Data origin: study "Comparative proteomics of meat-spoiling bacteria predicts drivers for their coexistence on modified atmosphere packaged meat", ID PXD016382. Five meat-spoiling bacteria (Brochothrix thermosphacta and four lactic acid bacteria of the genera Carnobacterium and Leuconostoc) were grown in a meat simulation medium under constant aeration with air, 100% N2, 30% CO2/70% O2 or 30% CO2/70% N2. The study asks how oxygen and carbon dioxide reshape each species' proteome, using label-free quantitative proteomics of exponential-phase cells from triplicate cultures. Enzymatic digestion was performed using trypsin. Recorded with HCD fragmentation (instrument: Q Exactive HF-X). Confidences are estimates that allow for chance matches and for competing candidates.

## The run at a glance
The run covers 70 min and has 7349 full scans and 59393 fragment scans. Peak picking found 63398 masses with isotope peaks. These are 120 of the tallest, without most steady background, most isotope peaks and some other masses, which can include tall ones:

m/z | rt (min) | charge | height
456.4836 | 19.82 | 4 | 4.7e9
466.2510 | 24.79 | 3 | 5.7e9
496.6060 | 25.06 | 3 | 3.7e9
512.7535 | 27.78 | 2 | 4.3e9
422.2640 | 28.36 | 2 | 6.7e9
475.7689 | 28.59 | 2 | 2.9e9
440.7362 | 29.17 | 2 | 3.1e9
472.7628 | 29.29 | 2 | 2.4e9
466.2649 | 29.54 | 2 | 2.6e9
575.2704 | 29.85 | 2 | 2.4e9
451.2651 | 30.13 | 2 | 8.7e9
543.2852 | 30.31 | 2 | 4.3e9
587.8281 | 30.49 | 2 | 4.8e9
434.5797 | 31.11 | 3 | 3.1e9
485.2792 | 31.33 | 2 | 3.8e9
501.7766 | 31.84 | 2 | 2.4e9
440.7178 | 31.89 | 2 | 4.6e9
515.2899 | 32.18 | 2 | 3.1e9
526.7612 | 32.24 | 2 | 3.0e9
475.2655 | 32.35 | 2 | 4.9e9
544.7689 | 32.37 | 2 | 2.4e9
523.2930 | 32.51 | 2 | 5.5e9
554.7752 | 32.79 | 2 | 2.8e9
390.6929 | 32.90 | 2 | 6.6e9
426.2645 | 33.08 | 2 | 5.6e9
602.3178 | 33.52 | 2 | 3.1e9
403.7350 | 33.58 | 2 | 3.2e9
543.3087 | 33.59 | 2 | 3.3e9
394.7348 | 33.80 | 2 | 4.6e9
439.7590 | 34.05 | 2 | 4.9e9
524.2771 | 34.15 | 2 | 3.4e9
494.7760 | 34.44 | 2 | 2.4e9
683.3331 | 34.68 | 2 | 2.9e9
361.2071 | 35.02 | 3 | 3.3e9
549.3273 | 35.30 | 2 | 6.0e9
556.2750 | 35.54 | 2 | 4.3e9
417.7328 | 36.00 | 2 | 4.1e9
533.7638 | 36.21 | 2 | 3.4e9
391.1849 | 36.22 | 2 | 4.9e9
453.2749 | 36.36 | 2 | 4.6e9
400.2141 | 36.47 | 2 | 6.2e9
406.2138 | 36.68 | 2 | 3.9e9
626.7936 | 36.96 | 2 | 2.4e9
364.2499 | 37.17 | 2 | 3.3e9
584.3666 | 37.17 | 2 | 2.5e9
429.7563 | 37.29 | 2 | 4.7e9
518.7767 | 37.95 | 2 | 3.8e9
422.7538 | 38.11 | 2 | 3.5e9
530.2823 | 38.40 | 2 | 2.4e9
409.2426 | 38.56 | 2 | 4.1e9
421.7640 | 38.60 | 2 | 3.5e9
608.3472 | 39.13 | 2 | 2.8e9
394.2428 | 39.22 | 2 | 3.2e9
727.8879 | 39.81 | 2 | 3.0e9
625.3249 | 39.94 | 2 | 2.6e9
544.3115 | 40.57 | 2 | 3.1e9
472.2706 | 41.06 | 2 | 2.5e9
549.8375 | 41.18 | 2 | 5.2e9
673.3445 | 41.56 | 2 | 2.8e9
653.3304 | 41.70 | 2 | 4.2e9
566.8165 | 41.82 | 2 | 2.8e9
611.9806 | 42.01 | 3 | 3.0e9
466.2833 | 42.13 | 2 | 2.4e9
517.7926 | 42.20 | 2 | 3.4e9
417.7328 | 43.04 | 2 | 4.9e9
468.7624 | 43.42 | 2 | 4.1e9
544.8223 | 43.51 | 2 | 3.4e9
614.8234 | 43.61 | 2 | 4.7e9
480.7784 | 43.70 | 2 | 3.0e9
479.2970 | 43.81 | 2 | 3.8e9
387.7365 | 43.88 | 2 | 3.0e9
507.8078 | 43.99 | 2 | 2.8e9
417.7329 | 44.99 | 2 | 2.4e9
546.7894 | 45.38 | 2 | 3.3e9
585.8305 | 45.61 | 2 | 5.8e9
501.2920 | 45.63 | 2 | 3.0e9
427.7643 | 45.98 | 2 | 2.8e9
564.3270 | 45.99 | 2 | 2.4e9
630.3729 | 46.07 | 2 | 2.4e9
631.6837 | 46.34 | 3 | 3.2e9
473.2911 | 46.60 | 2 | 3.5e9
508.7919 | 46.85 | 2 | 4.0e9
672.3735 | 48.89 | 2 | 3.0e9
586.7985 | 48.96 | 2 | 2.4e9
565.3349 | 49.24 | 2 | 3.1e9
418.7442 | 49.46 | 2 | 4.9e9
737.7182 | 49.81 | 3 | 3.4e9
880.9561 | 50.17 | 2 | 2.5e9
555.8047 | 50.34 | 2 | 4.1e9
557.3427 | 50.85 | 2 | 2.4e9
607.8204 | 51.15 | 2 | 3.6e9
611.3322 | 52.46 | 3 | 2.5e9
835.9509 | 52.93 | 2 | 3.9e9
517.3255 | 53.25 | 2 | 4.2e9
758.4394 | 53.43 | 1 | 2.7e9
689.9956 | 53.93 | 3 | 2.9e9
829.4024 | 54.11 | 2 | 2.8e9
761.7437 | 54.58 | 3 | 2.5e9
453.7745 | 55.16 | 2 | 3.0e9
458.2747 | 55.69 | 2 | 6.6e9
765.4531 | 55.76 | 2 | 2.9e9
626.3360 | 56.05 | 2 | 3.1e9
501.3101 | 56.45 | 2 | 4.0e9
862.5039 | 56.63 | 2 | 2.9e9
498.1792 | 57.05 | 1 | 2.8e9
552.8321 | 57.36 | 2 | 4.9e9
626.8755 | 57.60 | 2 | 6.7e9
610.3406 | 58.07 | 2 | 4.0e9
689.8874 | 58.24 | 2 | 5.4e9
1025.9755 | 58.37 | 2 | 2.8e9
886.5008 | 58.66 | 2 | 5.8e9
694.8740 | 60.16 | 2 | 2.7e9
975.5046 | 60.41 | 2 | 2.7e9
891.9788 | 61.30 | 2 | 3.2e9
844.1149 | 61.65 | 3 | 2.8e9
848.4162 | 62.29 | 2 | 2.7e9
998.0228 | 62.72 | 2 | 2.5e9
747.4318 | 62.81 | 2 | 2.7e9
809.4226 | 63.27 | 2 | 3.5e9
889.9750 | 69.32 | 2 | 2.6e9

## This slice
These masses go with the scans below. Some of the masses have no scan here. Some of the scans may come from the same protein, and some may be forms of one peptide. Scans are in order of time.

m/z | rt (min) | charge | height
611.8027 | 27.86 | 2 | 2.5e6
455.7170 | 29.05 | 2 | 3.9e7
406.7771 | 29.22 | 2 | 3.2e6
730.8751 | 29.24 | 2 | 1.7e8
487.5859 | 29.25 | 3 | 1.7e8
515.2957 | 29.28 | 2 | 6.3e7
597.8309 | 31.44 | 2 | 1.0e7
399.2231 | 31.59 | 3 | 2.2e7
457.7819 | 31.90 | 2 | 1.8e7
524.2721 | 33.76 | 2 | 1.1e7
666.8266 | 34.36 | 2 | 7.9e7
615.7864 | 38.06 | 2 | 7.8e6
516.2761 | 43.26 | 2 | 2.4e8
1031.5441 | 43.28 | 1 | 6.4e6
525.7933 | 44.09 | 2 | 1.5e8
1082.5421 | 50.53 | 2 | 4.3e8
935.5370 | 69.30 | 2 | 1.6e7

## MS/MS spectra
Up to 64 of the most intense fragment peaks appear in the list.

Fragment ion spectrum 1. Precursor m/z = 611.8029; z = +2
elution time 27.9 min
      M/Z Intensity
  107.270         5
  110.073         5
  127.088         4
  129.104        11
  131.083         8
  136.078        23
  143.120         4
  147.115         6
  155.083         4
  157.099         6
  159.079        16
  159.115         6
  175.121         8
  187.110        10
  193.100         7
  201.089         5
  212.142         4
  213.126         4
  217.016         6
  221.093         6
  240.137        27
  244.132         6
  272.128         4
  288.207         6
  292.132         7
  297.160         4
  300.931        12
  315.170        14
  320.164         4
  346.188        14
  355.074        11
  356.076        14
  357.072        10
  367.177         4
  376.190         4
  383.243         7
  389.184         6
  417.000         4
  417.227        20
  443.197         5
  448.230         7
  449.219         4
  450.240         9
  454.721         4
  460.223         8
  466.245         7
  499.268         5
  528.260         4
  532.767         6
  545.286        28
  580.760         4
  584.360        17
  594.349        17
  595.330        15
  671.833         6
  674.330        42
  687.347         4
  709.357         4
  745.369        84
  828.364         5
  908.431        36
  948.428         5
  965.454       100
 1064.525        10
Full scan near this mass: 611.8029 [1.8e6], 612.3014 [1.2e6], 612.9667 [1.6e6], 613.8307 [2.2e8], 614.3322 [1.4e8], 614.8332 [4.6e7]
Candidate: ASVGYAEQAGNR
Reliability: 0.99
Other contenders: -
From: ATP-dependent zinc metalloprotease FtsH (ftsH, A0A9Q3SWY9)
Ions assigned:
| m/z | ion |
|---|---|
| 965.454 | y9 |
| 745.369 | y7 |
| 674.330 | y6 |
| 908.431 | y8 |
| 545.286 | y5 |
| 240.137 | b3-H2O |
| 136.078 | Y immonium |
| 417.227 | y4 |
| 159.079 | b2 |
| 346.188 | y3 |
| 315.170 | b4 |
| 129.104 | int. VG-CO |
| 1064.525 | y10 |
| 187.110 | int. SV |
| 460.223 | b5-H2O |
| 131.083 | a2 |
| 175.121 | y1 |
| 193.100 | int. GY-CO |
| 292.132 | int. GYA |
| 157.099 | int. VG |
| 159.115 | int. SV-CO |
| 244.132 | int. SVG |
| 221.093 | int. GY |
| 532.767 | y10++ |
| 948.428 | y9-NH3 |
| 201.089 | int. AE |
| 320.164 | int. VGY |
| 454.721 | y8++ |
| 297.160 | b4-H2O |
| 528.260 | y5-NH3 |

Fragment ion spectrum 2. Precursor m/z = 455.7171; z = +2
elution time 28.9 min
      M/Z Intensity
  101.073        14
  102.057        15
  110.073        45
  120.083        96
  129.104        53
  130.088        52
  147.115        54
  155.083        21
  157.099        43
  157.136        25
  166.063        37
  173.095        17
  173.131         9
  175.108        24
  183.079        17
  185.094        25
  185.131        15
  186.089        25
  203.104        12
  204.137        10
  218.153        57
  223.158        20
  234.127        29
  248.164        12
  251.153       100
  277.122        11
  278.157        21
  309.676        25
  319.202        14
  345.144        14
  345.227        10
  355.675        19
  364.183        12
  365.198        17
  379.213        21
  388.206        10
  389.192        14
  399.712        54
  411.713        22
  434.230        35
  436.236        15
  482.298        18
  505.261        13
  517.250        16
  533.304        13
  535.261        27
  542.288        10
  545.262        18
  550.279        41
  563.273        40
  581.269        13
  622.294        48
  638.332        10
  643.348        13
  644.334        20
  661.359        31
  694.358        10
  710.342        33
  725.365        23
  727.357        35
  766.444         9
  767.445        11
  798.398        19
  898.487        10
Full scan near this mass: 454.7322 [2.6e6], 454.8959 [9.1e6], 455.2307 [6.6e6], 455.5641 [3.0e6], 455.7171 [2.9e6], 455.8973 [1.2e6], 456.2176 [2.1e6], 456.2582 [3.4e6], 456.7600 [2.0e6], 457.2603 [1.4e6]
Candidate: EAFEDATK
Reliability: 0.99
Other contenders: -
From: ATP-dependent zinc metalloprotease FtsH (ftsH, A0A9Q3SWY9)
Ions assigned:
| m/z | ion |
|---|---|
| 120.083 | F immonium |
| 147.115 | y1 |
| 129.104 | y1-H2O |
| 130.088 | y1-NH3 |
| 563.273 | y5 |
| 434.230 | y4 |
| 710.342 | y6 |
| 355.675 | y6++ |
| 545.262 | y5-H2O |
| 173.095 | a2 |
| 183.079 | b2-H2O |
| 102.057 | a1 |
| 319.202 | y3 |
| 248.164 | y2 |

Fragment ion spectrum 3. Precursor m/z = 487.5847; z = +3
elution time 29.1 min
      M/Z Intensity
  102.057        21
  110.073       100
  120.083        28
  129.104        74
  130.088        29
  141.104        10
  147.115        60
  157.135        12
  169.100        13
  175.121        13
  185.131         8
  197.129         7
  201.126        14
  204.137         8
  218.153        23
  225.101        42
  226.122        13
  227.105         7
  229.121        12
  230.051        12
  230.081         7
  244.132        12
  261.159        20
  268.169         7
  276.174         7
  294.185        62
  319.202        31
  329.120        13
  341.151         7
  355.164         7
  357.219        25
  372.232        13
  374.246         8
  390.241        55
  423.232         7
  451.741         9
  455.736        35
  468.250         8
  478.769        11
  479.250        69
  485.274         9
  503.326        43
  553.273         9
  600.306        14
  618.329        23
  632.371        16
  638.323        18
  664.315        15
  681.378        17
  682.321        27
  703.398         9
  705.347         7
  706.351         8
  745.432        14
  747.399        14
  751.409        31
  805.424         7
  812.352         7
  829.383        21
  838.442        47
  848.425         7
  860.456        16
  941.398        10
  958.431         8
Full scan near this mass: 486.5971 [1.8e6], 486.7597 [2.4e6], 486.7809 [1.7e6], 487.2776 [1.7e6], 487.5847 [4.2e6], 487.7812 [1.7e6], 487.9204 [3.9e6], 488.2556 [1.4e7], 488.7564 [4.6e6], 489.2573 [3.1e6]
Candidate: KDIQDNDELATAK
Reliability: 0.99
Other contenders: -
From: ATP-dependent zinc metalloprotease FtsH (ftsH, A0A9Q3SWY9)
Ions assigned:
| m/z | ion |
|---|---|
| 129.104 | y1-H2O |
| 147.115 | y1 |
| 390.241 | y4 |
| 503.326 | y5 |
| 319.202 | y3 |
| 130.088 | y1-NH3 |
| 357.219 | b3 |
| 218.153 | y2 |
| 829.383 | b7 |
| 102.057 | E immonium |
| 632.371 | y6 |
| 201.126 | y2-NH3 |
| 600.306 | b5 |
| 747.399 | y7 |
| 372.232 | y4-H2O |
| 226.122 | b2-H2O |
| 244.132 | b2 |
| 941.398 | b8-NH3 |
| 485.274 | b4 |
| 468.250 | b4-NH3 |
| 958.431 | b8 |
| 227.105 | b2-NH3 |
| 812.352 | b7-NH3 |
Further peaks fit a co-eluting peptide: HSIGSAEFK/2 at m/z 488.26, with b2 225.101, y2 294.185, y3 423.232, y6 638.323, b7 682.321, y7 751.409, y8 838.442

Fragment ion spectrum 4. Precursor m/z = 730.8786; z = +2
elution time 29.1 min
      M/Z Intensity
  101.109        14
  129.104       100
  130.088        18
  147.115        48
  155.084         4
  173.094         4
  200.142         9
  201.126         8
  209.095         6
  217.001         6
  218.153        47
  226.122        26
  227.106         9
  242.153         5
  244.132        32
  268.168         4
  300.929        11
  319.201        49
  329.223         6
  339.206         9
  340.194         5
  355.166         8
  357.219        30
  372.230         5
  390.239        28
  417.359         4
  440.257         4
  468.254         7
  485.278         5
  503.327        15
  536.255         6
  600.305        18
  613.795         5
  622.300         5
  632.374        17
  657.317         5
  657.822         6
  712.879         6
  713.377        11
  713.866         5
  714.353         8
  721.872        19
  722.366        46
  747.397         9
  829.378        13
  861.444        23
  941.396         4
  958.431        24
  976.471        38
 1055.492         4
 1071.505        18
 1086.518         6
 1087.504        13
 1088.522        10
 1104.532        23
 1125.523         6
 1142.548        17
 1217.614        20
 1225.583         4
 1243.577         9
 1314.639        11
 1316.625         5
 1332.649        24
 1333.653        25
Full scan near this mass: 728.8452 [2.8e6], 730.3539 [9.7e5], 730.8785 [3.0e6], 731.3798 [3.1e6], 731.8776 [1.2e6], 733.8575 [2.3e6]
The same neutral mass as scan 3, in a different charge state and at about the same time. Recurring here: scan 3's b8, y1, y2, y3, y4, y5, y6 and y7.
Candidate: KDIQDNDELATAK
Reliability: 0.90
Other contenders: -
From: ATP-dependent zinc metalloprotease FtsH (ftsH, A0A9Q3SWY9)
Ions assigned:
| m/z | ion |
|---|---|
| 129.104 | y1-H2O |
| 319.201 | y3 |
| 147.115 | y1 |
| 218.153 | y2 |
| 722.366 | parent-NH3++ |
| 976.471 | y9 |
| 244.132 | b2 |
| 357.219 | b3 |
| 390.239 | y4 |
| 226.122 | b2-H2O |
| 1333.653 | y12 13C |
| 1332.649 | y12 |
| 958.431 | b8 |
| 861.444 | y8 |
| 1104.532 | y10 |
| 1217.614 | y11 |
| 721.872 | parent-H2O++ |
| 1071.505 | b9 |
| 130.088 | y1-NH3 |
| 600.305 | b5 |
| 632.374 | y6 |
| 1142.548 | b10 |
| 503.327 | y5 |
| 101.109 | a1 |
| 829.378 | b7 |
| 1087.504 | y10-NH3 |
| 1314.639 | b12 |
| 339.206 | b3-H2O |
| 227.106 | b2-NH3 |
| 200.142 | y2-H2O |
| 747.397 | y7 |
| 714.353 | b6 |
| 201.126 | y2-NH3 |
| 468.254 | b4-NH3 |
| 536.255 | b9++ |
| 329.223 | a3 |
| 1125.523 | b10-NH3 |
| 657.822 | b12++ |
| 1086.518 | y10-H2O |
| 622.300 | b11++ |
| 340.194 | b3-NH3 |
| 372.230 | y4-H2O |
| 242.153 | int. IQ |
| 613.795 | b11-NH3++ |
| 485.278 | b4 |
| 1225.583 | b11-H2O |
| 155.084 | int. AT-H2O |
| 173.094 | int. AT |
| 941.396 | b8-NH3 |

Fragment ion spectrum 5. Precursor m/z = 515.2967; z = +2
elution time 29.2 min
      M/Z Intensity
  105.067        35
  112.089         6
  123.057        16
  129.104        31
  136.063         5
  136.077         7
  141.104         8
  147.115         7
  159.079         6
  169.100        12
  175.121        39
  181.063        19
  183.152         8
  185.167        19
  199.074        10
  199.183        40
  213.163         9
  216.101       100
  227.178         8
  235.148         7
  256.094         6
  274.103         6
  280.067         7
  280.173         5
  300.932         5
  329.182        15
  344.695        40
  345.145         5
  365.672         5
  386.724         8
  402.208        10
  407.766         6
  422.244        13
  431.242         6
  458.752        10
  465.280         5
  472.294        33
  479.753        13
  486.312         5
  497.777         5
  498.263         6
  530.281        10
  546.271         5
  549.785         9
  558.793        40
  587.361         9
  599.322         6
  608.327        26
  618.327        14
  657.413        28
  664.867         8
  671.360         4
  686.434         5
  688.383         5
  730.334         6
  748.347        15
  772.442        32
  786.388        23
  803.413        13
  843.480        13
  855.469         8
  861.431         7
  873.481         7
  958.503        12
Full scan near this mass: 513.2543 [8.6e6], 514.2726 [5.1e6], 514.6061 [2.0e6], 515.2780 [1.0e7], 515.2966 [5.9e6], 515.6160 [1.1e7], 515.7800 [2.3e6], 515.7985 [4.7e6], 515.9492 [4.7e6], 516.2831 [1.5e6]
Candidate: LIDEEVRR
Reliability: 0.99
Other contenders: -
From: ATP-dependent zinc metalloprotease FtsH (ftsH, A0A9Q3SWY9)
Ions assigned:
| m/z | ion |
|---|---|
| 344.695 | y5++ |
| 199.183 | a2 |
| 175.121 | y1 |
| 786.388 | y6-NH3 |
| 803.413 | y6 |
| 458.752 | y7++ |
| 402.208 | y6++ |
| 227.178 | b2 |
| 855.469 | b7 |
| 112.089 | R-NH3 immonium |
| 280.173 | y4++ |
| 688.383 | y5 |
| 671.360 | y5-NH3 |

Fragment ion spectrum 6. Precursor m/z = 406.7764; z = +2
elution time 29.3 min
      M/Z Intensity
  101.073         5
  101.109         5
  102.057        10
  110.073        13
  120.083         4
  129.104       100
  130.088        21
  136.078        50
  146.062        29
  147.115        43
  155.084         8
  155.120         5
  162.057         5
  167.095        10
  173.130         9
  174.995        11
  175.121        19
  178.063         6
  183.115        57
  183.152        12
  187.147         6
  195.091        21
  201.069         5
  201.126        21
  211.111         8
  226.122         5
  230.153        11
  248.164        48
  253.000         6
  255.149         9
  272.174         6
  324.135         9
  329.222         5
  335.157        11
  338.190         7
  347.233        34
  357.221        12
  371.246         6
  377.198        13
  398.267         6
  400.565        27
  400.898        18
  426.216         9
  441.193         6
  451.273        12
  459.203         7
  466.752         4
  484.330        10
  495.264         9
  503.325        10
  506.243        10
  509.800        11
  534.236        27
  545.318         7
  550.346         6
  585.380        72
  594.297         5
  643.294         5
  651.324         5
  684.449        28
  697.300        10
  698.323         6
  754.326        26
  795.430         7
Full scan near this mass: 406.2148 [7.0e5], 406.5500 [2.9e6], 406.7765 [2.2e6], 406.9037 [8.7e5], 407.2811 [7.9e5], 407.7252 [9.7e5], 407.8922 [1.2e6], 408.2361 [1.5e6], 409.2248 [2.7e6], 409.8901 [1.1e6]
Candidate: KVTIVPR
Reliability: 0.99
Other contenders: -
From: ATP-dependent zinc metalloprotease FtsH (ftsH, A0A9Q3SWY9)
Ions assigned:
| m/z | ion |
|---|---|
| 585.380 | y5 |
| 684.449 | y6 |
| 175.121 | y1 |
| 484.330 | y4 |
| 255.149 | y2-NH3 |
| 272.174 | y2 |
| 398.267 | parent-NH3++ |
| 371.246 | y3 |
| 101.109 | a1 |
| 329.222 | b3 |

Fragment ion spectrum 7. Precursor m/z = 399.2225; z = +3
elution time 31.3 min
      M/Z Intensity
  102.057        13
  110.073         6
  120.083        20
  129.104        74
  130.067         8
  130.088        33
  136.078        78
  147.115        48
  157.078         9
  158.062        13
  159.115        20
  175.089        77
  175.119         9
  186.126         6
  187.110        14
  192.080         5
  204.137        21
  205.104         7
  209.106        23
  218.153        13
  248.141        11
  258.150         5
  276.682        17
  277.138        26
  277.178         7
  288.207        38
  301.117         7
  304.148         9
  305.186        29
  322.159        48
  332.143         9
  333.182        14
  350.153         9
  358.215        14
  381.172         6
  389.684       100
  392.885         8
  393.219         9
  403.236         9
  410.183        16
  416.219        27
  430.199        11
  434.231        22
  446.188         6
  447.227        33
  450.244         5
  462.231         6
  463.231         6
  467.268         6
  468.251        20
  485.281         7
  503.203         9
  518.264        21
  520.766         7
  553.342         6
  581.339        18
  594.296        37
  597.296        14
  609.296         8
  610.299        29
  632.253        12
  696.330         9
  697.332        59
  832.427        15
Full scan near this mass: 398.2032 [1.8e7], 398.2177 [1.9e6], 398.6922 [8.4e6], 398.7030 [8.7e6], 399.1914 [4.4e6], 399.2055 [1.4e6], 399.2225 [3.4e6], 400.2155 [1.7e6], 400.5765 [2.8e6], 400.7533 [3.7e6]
Candidate: QIKDIYETGK selected as M+1
Reliability: 0.99
Other contenders: -
From: ATP-dependent zinc metalloprotease FtsH (ftsH, A0A9Q3SWY9)
Ions assigned:
| m/z | ion |
|---|---|
| 136.078 | Y immonium |
| 129.104 | y1-H2O |
| 147.115 | y1 |
| 130.088 | y1-NH3 |
| 305.186 | y3 |
| 416.219 | y4-H2O |
| 209.106 | y4-NH3++ |
| 434.231 | y4 |
| 204.137 | y2 |
| 468.251 | b4-NH3 |
| 581.339 | b5-NH3 |
| 597.296 | y5 |
| 187.110 | y2-NH3 |
| 102.057 | E immonium |
| 393.219 | parent-H2O+++ 13C |
| 392.885 | parent-H2O+++ |
| 485.281 | b4 |
| 186.126 | y2-H2O |
| 467.268 | b4-H2O |

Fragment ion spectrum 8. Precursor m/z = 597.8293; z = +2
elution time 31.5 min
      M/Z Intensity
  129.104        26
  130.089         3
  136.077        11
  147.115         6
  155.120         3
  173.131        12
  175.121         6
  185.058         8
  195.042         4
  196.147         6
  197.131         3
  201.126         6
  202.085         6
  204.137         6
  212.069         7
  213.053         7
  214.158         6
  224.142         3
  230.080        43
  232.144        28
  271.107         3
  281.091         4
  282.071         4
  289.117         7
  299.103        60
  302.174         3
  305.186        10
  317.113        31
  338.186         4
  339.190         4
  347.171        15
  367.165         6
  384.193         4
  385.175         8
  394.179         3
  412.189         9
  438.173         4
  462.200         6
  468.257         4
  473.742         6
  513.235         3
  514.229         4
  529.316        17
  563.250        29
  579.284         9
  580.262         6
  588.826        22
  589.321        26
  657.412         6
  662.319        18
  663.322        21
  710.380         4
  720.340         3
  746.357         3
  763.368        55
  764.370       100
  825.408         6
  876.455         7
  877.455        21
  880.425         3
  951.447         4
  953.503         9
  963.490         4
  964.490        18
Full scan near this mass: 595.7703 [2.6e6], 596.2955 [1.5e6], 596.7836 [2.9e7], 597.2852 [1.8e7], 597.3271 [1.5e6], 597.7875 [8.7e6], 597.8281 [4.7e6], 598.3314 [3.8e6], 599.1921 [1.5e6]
Candidate: QIKDIYETGK
Reliability: 0.90
Other contenders: -
From: ATP-dependent zinc metalloprotease FtsH (ftsH, A0A9Q3SWY9)
Ions assigned:
| m/z | ion |
|---|---|
| 129.104 | y1-H2O |
| 589.321 | parent-NH3++ |
| 588.826 | parent-H2O++ |
| 136.077 | Y immonium |
| 305.186 | y3 |
| 579.284 | y5-H2O |
| 953.503 | y8 |
| 204.137 | y2 |
| 825.408 | y7 |
| 214.158 | a2 |
| 580.262 | y5-NH3 |
| 147.115 | y1 |
| 710.380 | y6 |
| 224.142 | b2-H2O |
| 130.089 | y1-NH3 |
Further peaks fit a co-eluting peptide: DNSITVTDDGR/2 at m/z 596.78, with y1 175.121, b2 230.080, y2 232.144, b3 317.113, y3 347.171, y4 462.200, y5 563.250, y6 662.319, y7 763.368, y8 876.455, y9 963.490

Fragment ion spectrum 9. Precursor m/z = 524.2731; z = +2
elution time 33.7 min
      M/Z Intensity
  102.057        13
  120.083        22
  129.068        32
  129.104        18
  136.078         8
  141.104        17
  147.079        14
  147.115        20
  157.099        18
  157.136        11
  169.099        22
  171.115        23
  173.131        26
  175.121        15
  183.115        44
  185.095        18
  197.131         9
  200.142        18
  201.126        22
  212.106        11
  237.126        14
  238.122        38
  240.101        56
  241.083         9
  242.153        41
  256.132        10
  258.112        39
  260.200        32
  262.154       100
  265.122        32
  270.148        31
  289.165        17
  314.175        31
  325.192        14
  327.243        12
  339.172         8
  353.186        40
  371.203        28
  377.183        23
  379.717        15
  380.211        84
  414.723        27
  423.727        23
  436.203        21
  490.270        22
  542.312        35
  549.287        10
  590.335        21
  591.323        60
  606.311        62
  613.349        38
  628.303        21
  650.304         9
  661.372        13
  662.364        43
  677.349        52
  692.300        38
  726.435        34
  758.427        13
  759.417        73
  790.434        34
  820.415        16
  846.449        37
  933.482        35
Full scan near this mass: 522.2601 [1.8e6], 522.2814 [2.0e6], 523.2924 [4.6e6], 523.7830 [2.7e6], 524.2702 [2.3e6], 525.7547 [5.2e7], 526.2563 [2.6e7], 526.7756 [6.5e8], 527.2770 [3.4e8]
Candidate: EQLAGLM(ox)GGR
Reliability: 0.99
Other contenders: -
From: ATP-dependent zinc metalloprotease FtsH (ftsH, A0A9Q3SWY9)
Ions assigned:
| m/z | ion |
|---|---|
| 606.311 | y6 |
| 240.101 | b2-H2O |
| 677.349 | y7 |
| 242.153 | int. LAG |
| 353.186 | b3-H2O |
| 258.112 | b2 |
| 613.349 | y7-CH4SO |
| 542.312 | y6-CH4SO |
| 726.435 | y8-CH4SO |
| 790.434 | y8 |
| 436.203 | y4 |
| 289.165 | y3 |
| 175.121 | y1 |
| 102.057 | a1 |
| 549.287 | y5 |
| 241.083 | b2-NH3 |

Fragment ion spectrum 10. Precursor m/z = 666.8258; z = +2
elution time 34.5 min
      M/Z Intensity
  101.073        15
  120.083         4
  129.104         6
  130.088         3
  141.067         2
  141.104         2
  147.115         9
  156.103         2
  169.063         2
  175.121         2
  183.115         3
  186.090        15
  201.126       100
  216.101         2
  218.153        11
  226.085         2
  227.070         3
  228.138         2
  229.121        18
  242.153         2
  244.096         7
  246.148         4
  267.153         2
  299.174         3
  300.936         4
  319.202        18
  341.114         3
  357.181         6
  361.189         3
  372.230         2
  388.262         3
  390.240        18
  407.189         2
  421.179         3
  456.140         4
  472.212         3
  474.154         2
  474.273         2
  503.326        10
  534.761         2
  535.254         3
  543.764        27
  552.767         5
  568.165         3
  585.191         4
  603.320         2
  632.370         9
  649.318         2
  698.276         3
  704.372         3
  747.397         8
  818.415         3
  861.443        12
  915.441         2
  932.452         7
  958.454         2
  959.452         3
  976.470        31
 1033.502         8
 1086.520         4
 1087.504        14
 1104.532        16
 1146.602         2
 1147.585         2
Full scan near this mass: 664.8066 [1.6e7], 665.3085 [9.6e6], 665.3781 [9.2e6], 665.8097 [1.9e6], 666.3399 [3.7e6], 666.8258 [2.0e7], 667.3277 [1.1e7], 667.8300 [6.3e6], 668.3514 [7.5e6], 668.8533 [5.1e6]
Relative to scan 3, this peptide measures about 128.10 Da lighter. The peaks in common include that scan's y1, y2, y3, y4, y5, y6 and y7. Moved by the same mass: scan 3's b3 to 229.121 (b2 here), b4 to 357.181 (b3 here), b5 to 472.212 (b4 here).
Candidate: DIQDNDELATAK
Reliability: 0.99
Other contenders: -
From: ATP-dependent zinc metalloprotease FtsH (ftsH, A0A9Q3SWY9)
Ions assigned:
| m/z | ion |
|---|---|
| 201.126 | a2 |
| 976.470 | y9 |
| 543.764 | y10-H2O++ |
| 390.240 | y4 |
| 319.202 | y3 |
| 229.121 | b2 |
| 1104.532 | y10 |
| 101.073 | Q immonium |
| 1087.504 | y10-NH3 |
| 861.443 | y8 |
| 218.153 | y2 |
| 503.326 | y5 |
| 147.115 | y1 |
| 632.370 | y6 |
| 747.397 | y7 |
| 244.096 | int. QD |
| 357.181 | b3 |
| 129.104 | y1-H2O |
| 552.767 | y10++ |
| 1086.520 | y10-H2O |
| 130.088 | y1-NH3 |
| 472.212 | b4 |
| 959.452 | y9-NH3 |
| 242.153 | int. IQ |
| 372.230 | y4-H2O |
| 958.454 | y9-H2O |
| 474.154 | int. DNDE |
| 216.101 | int. QD-CO |
Further peaks fit a co-eluting peptide: ANLTNNTELGER/2 at m/z 666.34, with y1 175.121, b2 186.090, b3 299.174, y3 361.189, y4 474.273, y5 603.320, y7 818.415, y8 932.452, y9 1033.502

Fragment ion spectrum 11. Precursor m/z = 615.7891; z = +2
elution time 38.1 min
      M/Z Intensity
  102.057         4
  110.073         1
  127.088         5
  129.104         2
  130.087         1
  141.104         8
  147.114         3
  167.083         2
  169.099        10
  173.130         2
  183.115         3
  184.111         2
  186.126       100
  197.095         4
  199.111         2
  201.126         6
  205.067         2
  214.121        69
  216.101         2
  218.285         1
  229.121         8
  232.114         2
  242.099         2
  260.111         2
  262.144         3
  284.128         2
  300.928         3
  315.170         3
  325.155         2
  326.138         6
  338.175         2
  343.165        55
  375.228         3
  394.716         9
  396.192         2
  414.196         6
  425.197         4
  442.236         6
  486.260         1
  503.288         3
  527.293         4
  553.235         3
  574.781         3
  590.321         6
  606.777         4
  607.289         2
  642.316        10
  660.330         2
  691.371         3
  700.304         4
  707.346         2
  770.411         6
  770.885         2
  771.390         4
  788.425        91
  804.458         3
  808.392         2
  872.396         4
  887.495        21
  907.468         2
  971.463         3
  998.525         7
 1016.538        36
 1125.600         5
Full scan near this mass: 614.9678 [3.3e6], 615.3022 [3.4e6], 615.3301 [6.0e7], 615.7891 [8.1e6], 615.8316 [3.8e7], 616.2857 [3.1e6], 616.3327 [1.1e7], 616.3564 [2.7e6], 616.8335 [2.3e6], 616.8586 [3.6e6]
Candidate: QMVTAFGM(ox)SDK
Reliability: 0.90
Other contenders: -
From: ATP-dependent zinc metalloprotease FtsH (ftsH, A0A9Q3SWY9)
Ions assigned:
| m/z | ion |
|---|---|
| 700.304 | y6 |
| 872.396 | y8 |
| 606.777 | parent-H2O++ |
| 553.235 | y5 |
| 262.144 | y2 |
| 971.463 | y9 |
| 147.114 | y1 |
| 808.392 | y8-CH4SO |
| 232.114 | a2 |
| 242.099 | b2-H2O |
| 129.104 | y1-H2O |
| 260.111 | b2 |
| 907.468 | y9-CH4SO |
| 660.330 | b6-H2O |
| 707.346 | y7-CH4SO |
| 130.087 | y1-NH3 |
Further peaks fit a co-eluting peptide: NVEVPTSQLDK/2 at m/z 615.33, with b2 214.121, b3 343.165, y3 375.228, b4 442.236, y4 503.288, y5 590.321, y6 691.371, y7 788.425, y8 887.495, y9 1016.538

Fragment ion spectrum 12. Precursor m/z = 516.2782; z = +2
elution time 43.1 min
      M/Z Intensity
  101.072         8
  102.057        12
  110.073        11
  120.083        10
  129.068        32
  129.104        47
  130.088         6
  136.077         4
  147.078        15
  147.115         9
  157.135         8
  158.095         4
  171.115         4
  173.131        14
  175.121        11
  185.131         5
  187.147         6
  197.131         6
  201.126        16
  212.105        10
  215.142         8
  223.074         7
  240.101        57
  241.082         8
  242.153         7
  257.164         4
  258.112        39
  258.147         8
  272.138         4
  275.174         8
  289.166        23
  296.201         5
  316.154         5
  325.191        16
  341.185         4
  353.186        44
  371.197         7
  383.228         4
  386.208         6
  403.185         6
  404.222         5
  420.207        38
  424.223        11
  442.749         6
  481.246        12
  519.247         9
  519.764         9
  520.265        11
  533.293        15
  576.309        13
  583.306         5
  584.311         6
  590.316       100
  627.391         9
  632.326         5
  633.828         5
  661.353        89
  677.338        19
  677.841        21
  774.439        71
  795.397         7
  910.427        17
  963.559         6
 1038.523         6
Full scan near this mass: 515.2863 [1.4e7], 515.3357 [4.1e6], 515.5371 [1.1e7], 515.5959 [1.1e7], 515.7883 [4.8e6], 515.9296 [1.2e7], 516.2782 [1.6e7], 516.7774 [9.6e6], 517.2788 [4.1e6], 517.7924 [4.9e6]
Against scan 9, the neutral mass is about 15.99 Da lighter. Recurring here: scan 9's b2, y1 and y3. Shifted by that mass: scan 9's y4 to 420.207, y5 to 533.293, y6 to 590.316, y7 to 661.353, y8 to 774.439.
Candidate: EQLAGLMGGR
Reliability: 0.99
Other contenders: -
From: ATP-dependent zinc metalloprotease FtsH (ftsH, A0A9Q3SWY9)
Ions assigned:
| m/z | ion |
|---|---|
| 590.316 | y6 |
| 661.353 | y7 |
| 774.439 | y8 |
| 240.101 | b2-H2O |
| 353.186 | b3-H2O |
| 258.112 | b2 |
| 420.207 | y4 |
| 129.068 | int. AG |
| 289.166 | y3 |
| 533.293 | y5 |
| 102.057 | a1 |
| 481.246 | b5-H2O |
| 175.121 | y1 |
| 424.223 | b4-H2O |
| 101.072 | Q immonium |
| 241.082 | b2-NH3 |
| 157.135 | int. LA-CO |
| 242.153 | int. QL |
| 371.197 | b3 |
| 403.185 | y4-NH3 |
| 185.131 | int. LA |
| 272.138 | y3-NH3 |
| 158.095 | y1-NH3 |
| 171.115 | int. GL |

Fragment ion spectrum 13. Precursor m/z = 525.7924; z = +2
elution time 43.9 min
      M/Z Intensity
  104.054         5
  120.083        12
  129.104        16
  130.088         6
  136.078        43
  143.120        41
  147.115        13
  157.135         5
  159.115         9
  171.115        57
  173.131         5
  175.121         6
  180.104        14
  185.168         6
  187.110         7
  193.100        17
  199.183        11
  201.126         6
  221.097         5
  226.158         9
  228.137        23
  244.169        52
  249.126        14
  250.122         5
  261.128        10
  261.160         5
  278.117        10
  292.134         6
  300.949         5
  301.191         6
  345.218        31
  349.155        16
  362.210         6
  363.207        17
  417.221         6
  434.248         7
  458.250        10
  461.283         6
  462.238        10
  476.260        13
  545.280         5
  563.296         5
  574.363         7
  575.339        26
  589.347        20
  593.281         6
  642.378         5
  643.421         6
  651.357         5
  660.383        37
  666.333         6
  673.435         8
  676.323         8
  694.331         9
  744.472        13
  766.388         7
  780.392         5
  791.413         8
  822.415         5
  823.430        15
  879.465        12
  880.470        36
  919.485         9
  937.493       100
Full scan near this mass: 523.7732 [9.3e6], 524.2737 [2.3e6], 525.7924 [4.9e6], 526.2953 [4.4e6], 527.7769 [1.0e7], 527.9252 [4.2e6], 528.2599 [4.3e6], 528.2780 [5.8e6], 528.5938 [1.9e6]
Candidate: IGGYALMTPK
Reliability: 0.99
Other contenders: -
From: ATP-dependent zinc metalloprotease FtsH (ftsH, A0A9Q3SWY9)
Ions assigned:
| m/z | ion |
|---|---|
| 937.493 | y9 |
| 171.115 | b2 |
| 244.169 | y2 |
| 136.078 | Y immonium |
| 143.120 | a2 |
| 660.383 | y6 |
| 880.470 | y8 |
| 345.218 | y3 |
| 228.137 | b3 |
| 589.347 | y5 |
| 193.100 | int. GY-CO |
| 349.155 | int. GGYA |
| 129.104 | y1-H2O |
| 147.115 | y1 |
| 476.260 | y4 |
| 462.238 | b5 |
| 278.117 | int. GGY |
| 458.250 | y4-H2O |
| 919.485 | y9-H2O |
| 226.158 | y2-H2O |
| 434.248 | a5 |
| 130.088 | y1-NH3 |
| 417.221 | int. ALMT |
| 292.134 | int. GYA |
| 642.378 | y6-H2O |
| 104.054 | M immonium |
| 221.097 | int. GY |

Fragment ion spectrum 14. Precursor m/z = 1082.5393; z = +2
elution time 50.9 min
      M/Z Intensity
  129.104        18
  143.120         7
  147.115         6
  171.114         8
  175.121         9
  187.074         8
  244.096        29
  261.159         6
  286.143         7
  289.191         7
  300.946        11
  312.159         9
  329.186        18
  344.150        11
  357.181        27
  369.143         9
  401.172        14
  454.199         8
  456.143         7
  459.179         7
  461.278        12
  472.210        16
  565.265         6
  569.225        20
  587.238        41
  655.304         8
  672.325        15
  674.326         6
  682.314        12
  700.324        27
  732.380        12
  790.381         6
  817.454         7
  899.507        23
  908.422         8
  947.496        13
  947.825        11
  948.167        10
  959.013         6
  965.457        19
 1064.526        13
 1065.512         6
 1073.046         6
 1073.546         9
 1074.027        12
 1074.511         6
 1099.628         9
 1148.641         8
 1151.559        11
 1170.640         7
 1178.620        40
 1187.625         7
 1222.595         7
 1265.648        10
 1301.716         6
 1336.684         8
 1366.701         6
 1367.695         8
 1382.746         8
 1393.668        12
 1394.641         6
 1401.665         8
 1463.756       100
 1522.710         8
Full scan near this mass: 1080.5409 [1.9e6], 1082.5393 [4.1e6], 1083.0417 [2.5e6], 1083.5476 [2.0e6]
Relative to scan 1, this peptide measures about 941.47 Da heavier. Recurring here: scan 1's y1, y6, y9 and y10.
Candidate: LGMVQLEGNASVGYAEQAGNR
Reliability: 0.99
Other contenders: -
From: ATP-dependent zinc metalloprotease FtsH (ftsH, A0A9Q3SWY9)
Ions assigned:
| m/z | ion |
|---|---|
| 965.457 | y9 |
| 1064.526 | y10 |
| 1393.668 | y14 |
| 1074.027 | parent-NH3++ |
| 1151.559 | y11 |
| 175.121 | y1 |
| 1522.710 | y15 |
| 171.114 | b2 |
| 1222.595 | y12 |
| 143.120 | a2 |
| 674.326 | y6 |
Further peaks fit a co-eluting peptide: DAGIDDLPTSPTYEQVTAAAK/2 at m/z 1082.04, with y1 147.115, b2 187.074, b3 244.096, y3 289.191, b4 357.181, y5 461.278, b5 472.210, b6 587.238, b7 700.324, y8 817.454, y11 1178.620, y12 1265.648, y13 1366.701, y14 1463.756

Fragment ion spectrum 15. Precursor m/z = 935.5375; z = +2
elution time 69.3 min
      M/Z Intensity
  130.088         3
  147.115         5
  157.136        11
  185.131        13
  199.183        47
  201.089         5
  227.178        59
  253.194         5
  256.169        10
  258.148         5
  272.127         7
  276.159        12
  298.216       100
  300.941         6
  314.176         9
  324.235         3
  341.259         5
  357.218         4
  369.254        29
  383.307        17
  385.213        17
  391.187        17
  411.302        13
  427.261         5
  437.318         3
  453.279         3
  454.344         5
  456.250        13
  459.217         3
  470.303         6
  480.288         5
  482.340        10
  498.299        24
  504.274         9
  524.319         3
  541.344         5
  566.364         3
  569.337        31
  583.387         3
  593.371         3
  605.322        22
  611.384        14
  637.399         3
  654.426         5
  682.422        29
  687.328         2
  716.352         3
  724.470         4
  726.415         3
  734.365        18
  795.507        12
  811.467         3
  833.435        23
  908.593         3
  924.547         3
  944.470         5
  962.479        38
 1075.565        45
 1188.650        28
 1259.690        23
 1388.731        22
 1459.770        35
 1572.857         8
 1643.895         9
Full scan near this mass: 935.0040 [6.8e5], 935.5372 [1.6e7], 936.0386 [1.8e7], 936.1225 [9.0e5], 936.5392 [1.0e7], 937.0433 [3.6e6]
Candidate: LIAIAEALLEVETLDEK
Reliability: 0.99
Other contenders: -
From: ATP-dependent zinc metalloprotease FtsH (ftsH, A0A9Q3SWY9)
Ions assigned:
| m/z | ion |
|---|---|
| 298.216 | b3 |
| 227.178 | b2 |
| 199.183 | a2 |
| 1075.565 | y9 |
| 962.479 | y8 |
| 1459.770 | y13 |
| 682.422 | b7 |
| 369.254 | int. IAIA |
| 1188.650 | y10 |
| 833.435 | y7 |
| 1259.690 | y11 |
| 605.322 | y5 |
| 1388.731 | y12 |
| 734.365 | y6 |
| 385.213 | int. AIAE |
| 383.307 | a4 |
| 391.187 | y3 |
| 611.384 | b6 |
| 411.302 | b4 |
| 185.131 | int. IA |
| 795.507 | b8 |
| 276.159 | y2 |
| 157.136 | int. IA-CO |
| 256.169 | int. AIA |
| 482.340 | b5 |
| 1643.895 | y15 |
| 504.274 | y4 |
| 314.176 | int. IAE |
| 1572.857 | y14 |
| 272.127 | int. AEA |
| 147.115 | y1 |
| 258.148 | y2-H2O |
| 427.261 | int. EALL |
| 654.426 | a7 |
| 944.470 | y8-H2O |
| 454.344 | a5 |
| 201.089 | int. AE |
| 716.352 | y6-H2O |
| 908.593 | b9 |
| 459.217 | int. EVET |
| 593.371 | b6-H2O |
| 583.387 | a6 |
| 130.088 | y1-NH3 |

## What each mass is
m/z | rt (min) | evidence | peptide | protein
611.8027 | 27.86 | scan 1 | ASVGYAEQAGNR | ftsH
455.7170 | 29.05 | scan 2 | EAFEDATK | ftsH
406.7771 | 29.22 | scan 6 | KVTIVPR | ftsH
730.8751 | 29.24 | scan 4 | KDIQDNDELATAK | ftsH
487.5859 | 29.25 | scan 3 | KDIQDNDELATAK | ftsH
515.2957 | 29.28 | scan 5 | LIDEEVRR | ftsH
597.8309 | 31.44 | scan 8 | QIKDIYETGK | ftsH
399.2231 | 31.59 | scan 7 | QIKDIYETGK selected as M+1 | ftsH
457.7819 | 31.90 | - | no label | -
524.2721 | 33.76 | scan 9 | EQLAGLM(ox)GGR | ftsH
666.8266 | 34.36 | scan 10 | DIQDNDELATAK | ftsH
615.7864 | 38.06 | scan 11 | QMVTAFGM(ox)SDK | ftsH
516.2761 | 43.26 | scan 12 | EQLAGLMGGR | ftsH
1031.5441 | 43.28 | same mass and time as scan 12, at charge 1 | EQLAGLMGGR | ftsH
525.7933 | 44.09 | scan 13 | IGGYALMTPK | ftsH
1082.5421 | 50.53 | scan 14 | LGMVQLEGNASVGYAEQAGNR | ftsH
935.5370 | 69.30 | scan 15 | LIAIAEALLEVETLDEK | ftsH

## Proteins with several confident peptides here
- Scans 1, 2, 3, 4, 5, 6, 7, 8, 9, 10, 11, 12, 13, 14 and 15: 12 peptides of ATP-dependent zinc metalloprotease FtsH (ftsH, A0A9Q3SWY9). These scans cover residues 468-474, 477-486, 499-508, 535-566, 575-582, 586-593, 602-628 and 632-644 of its 695 residues.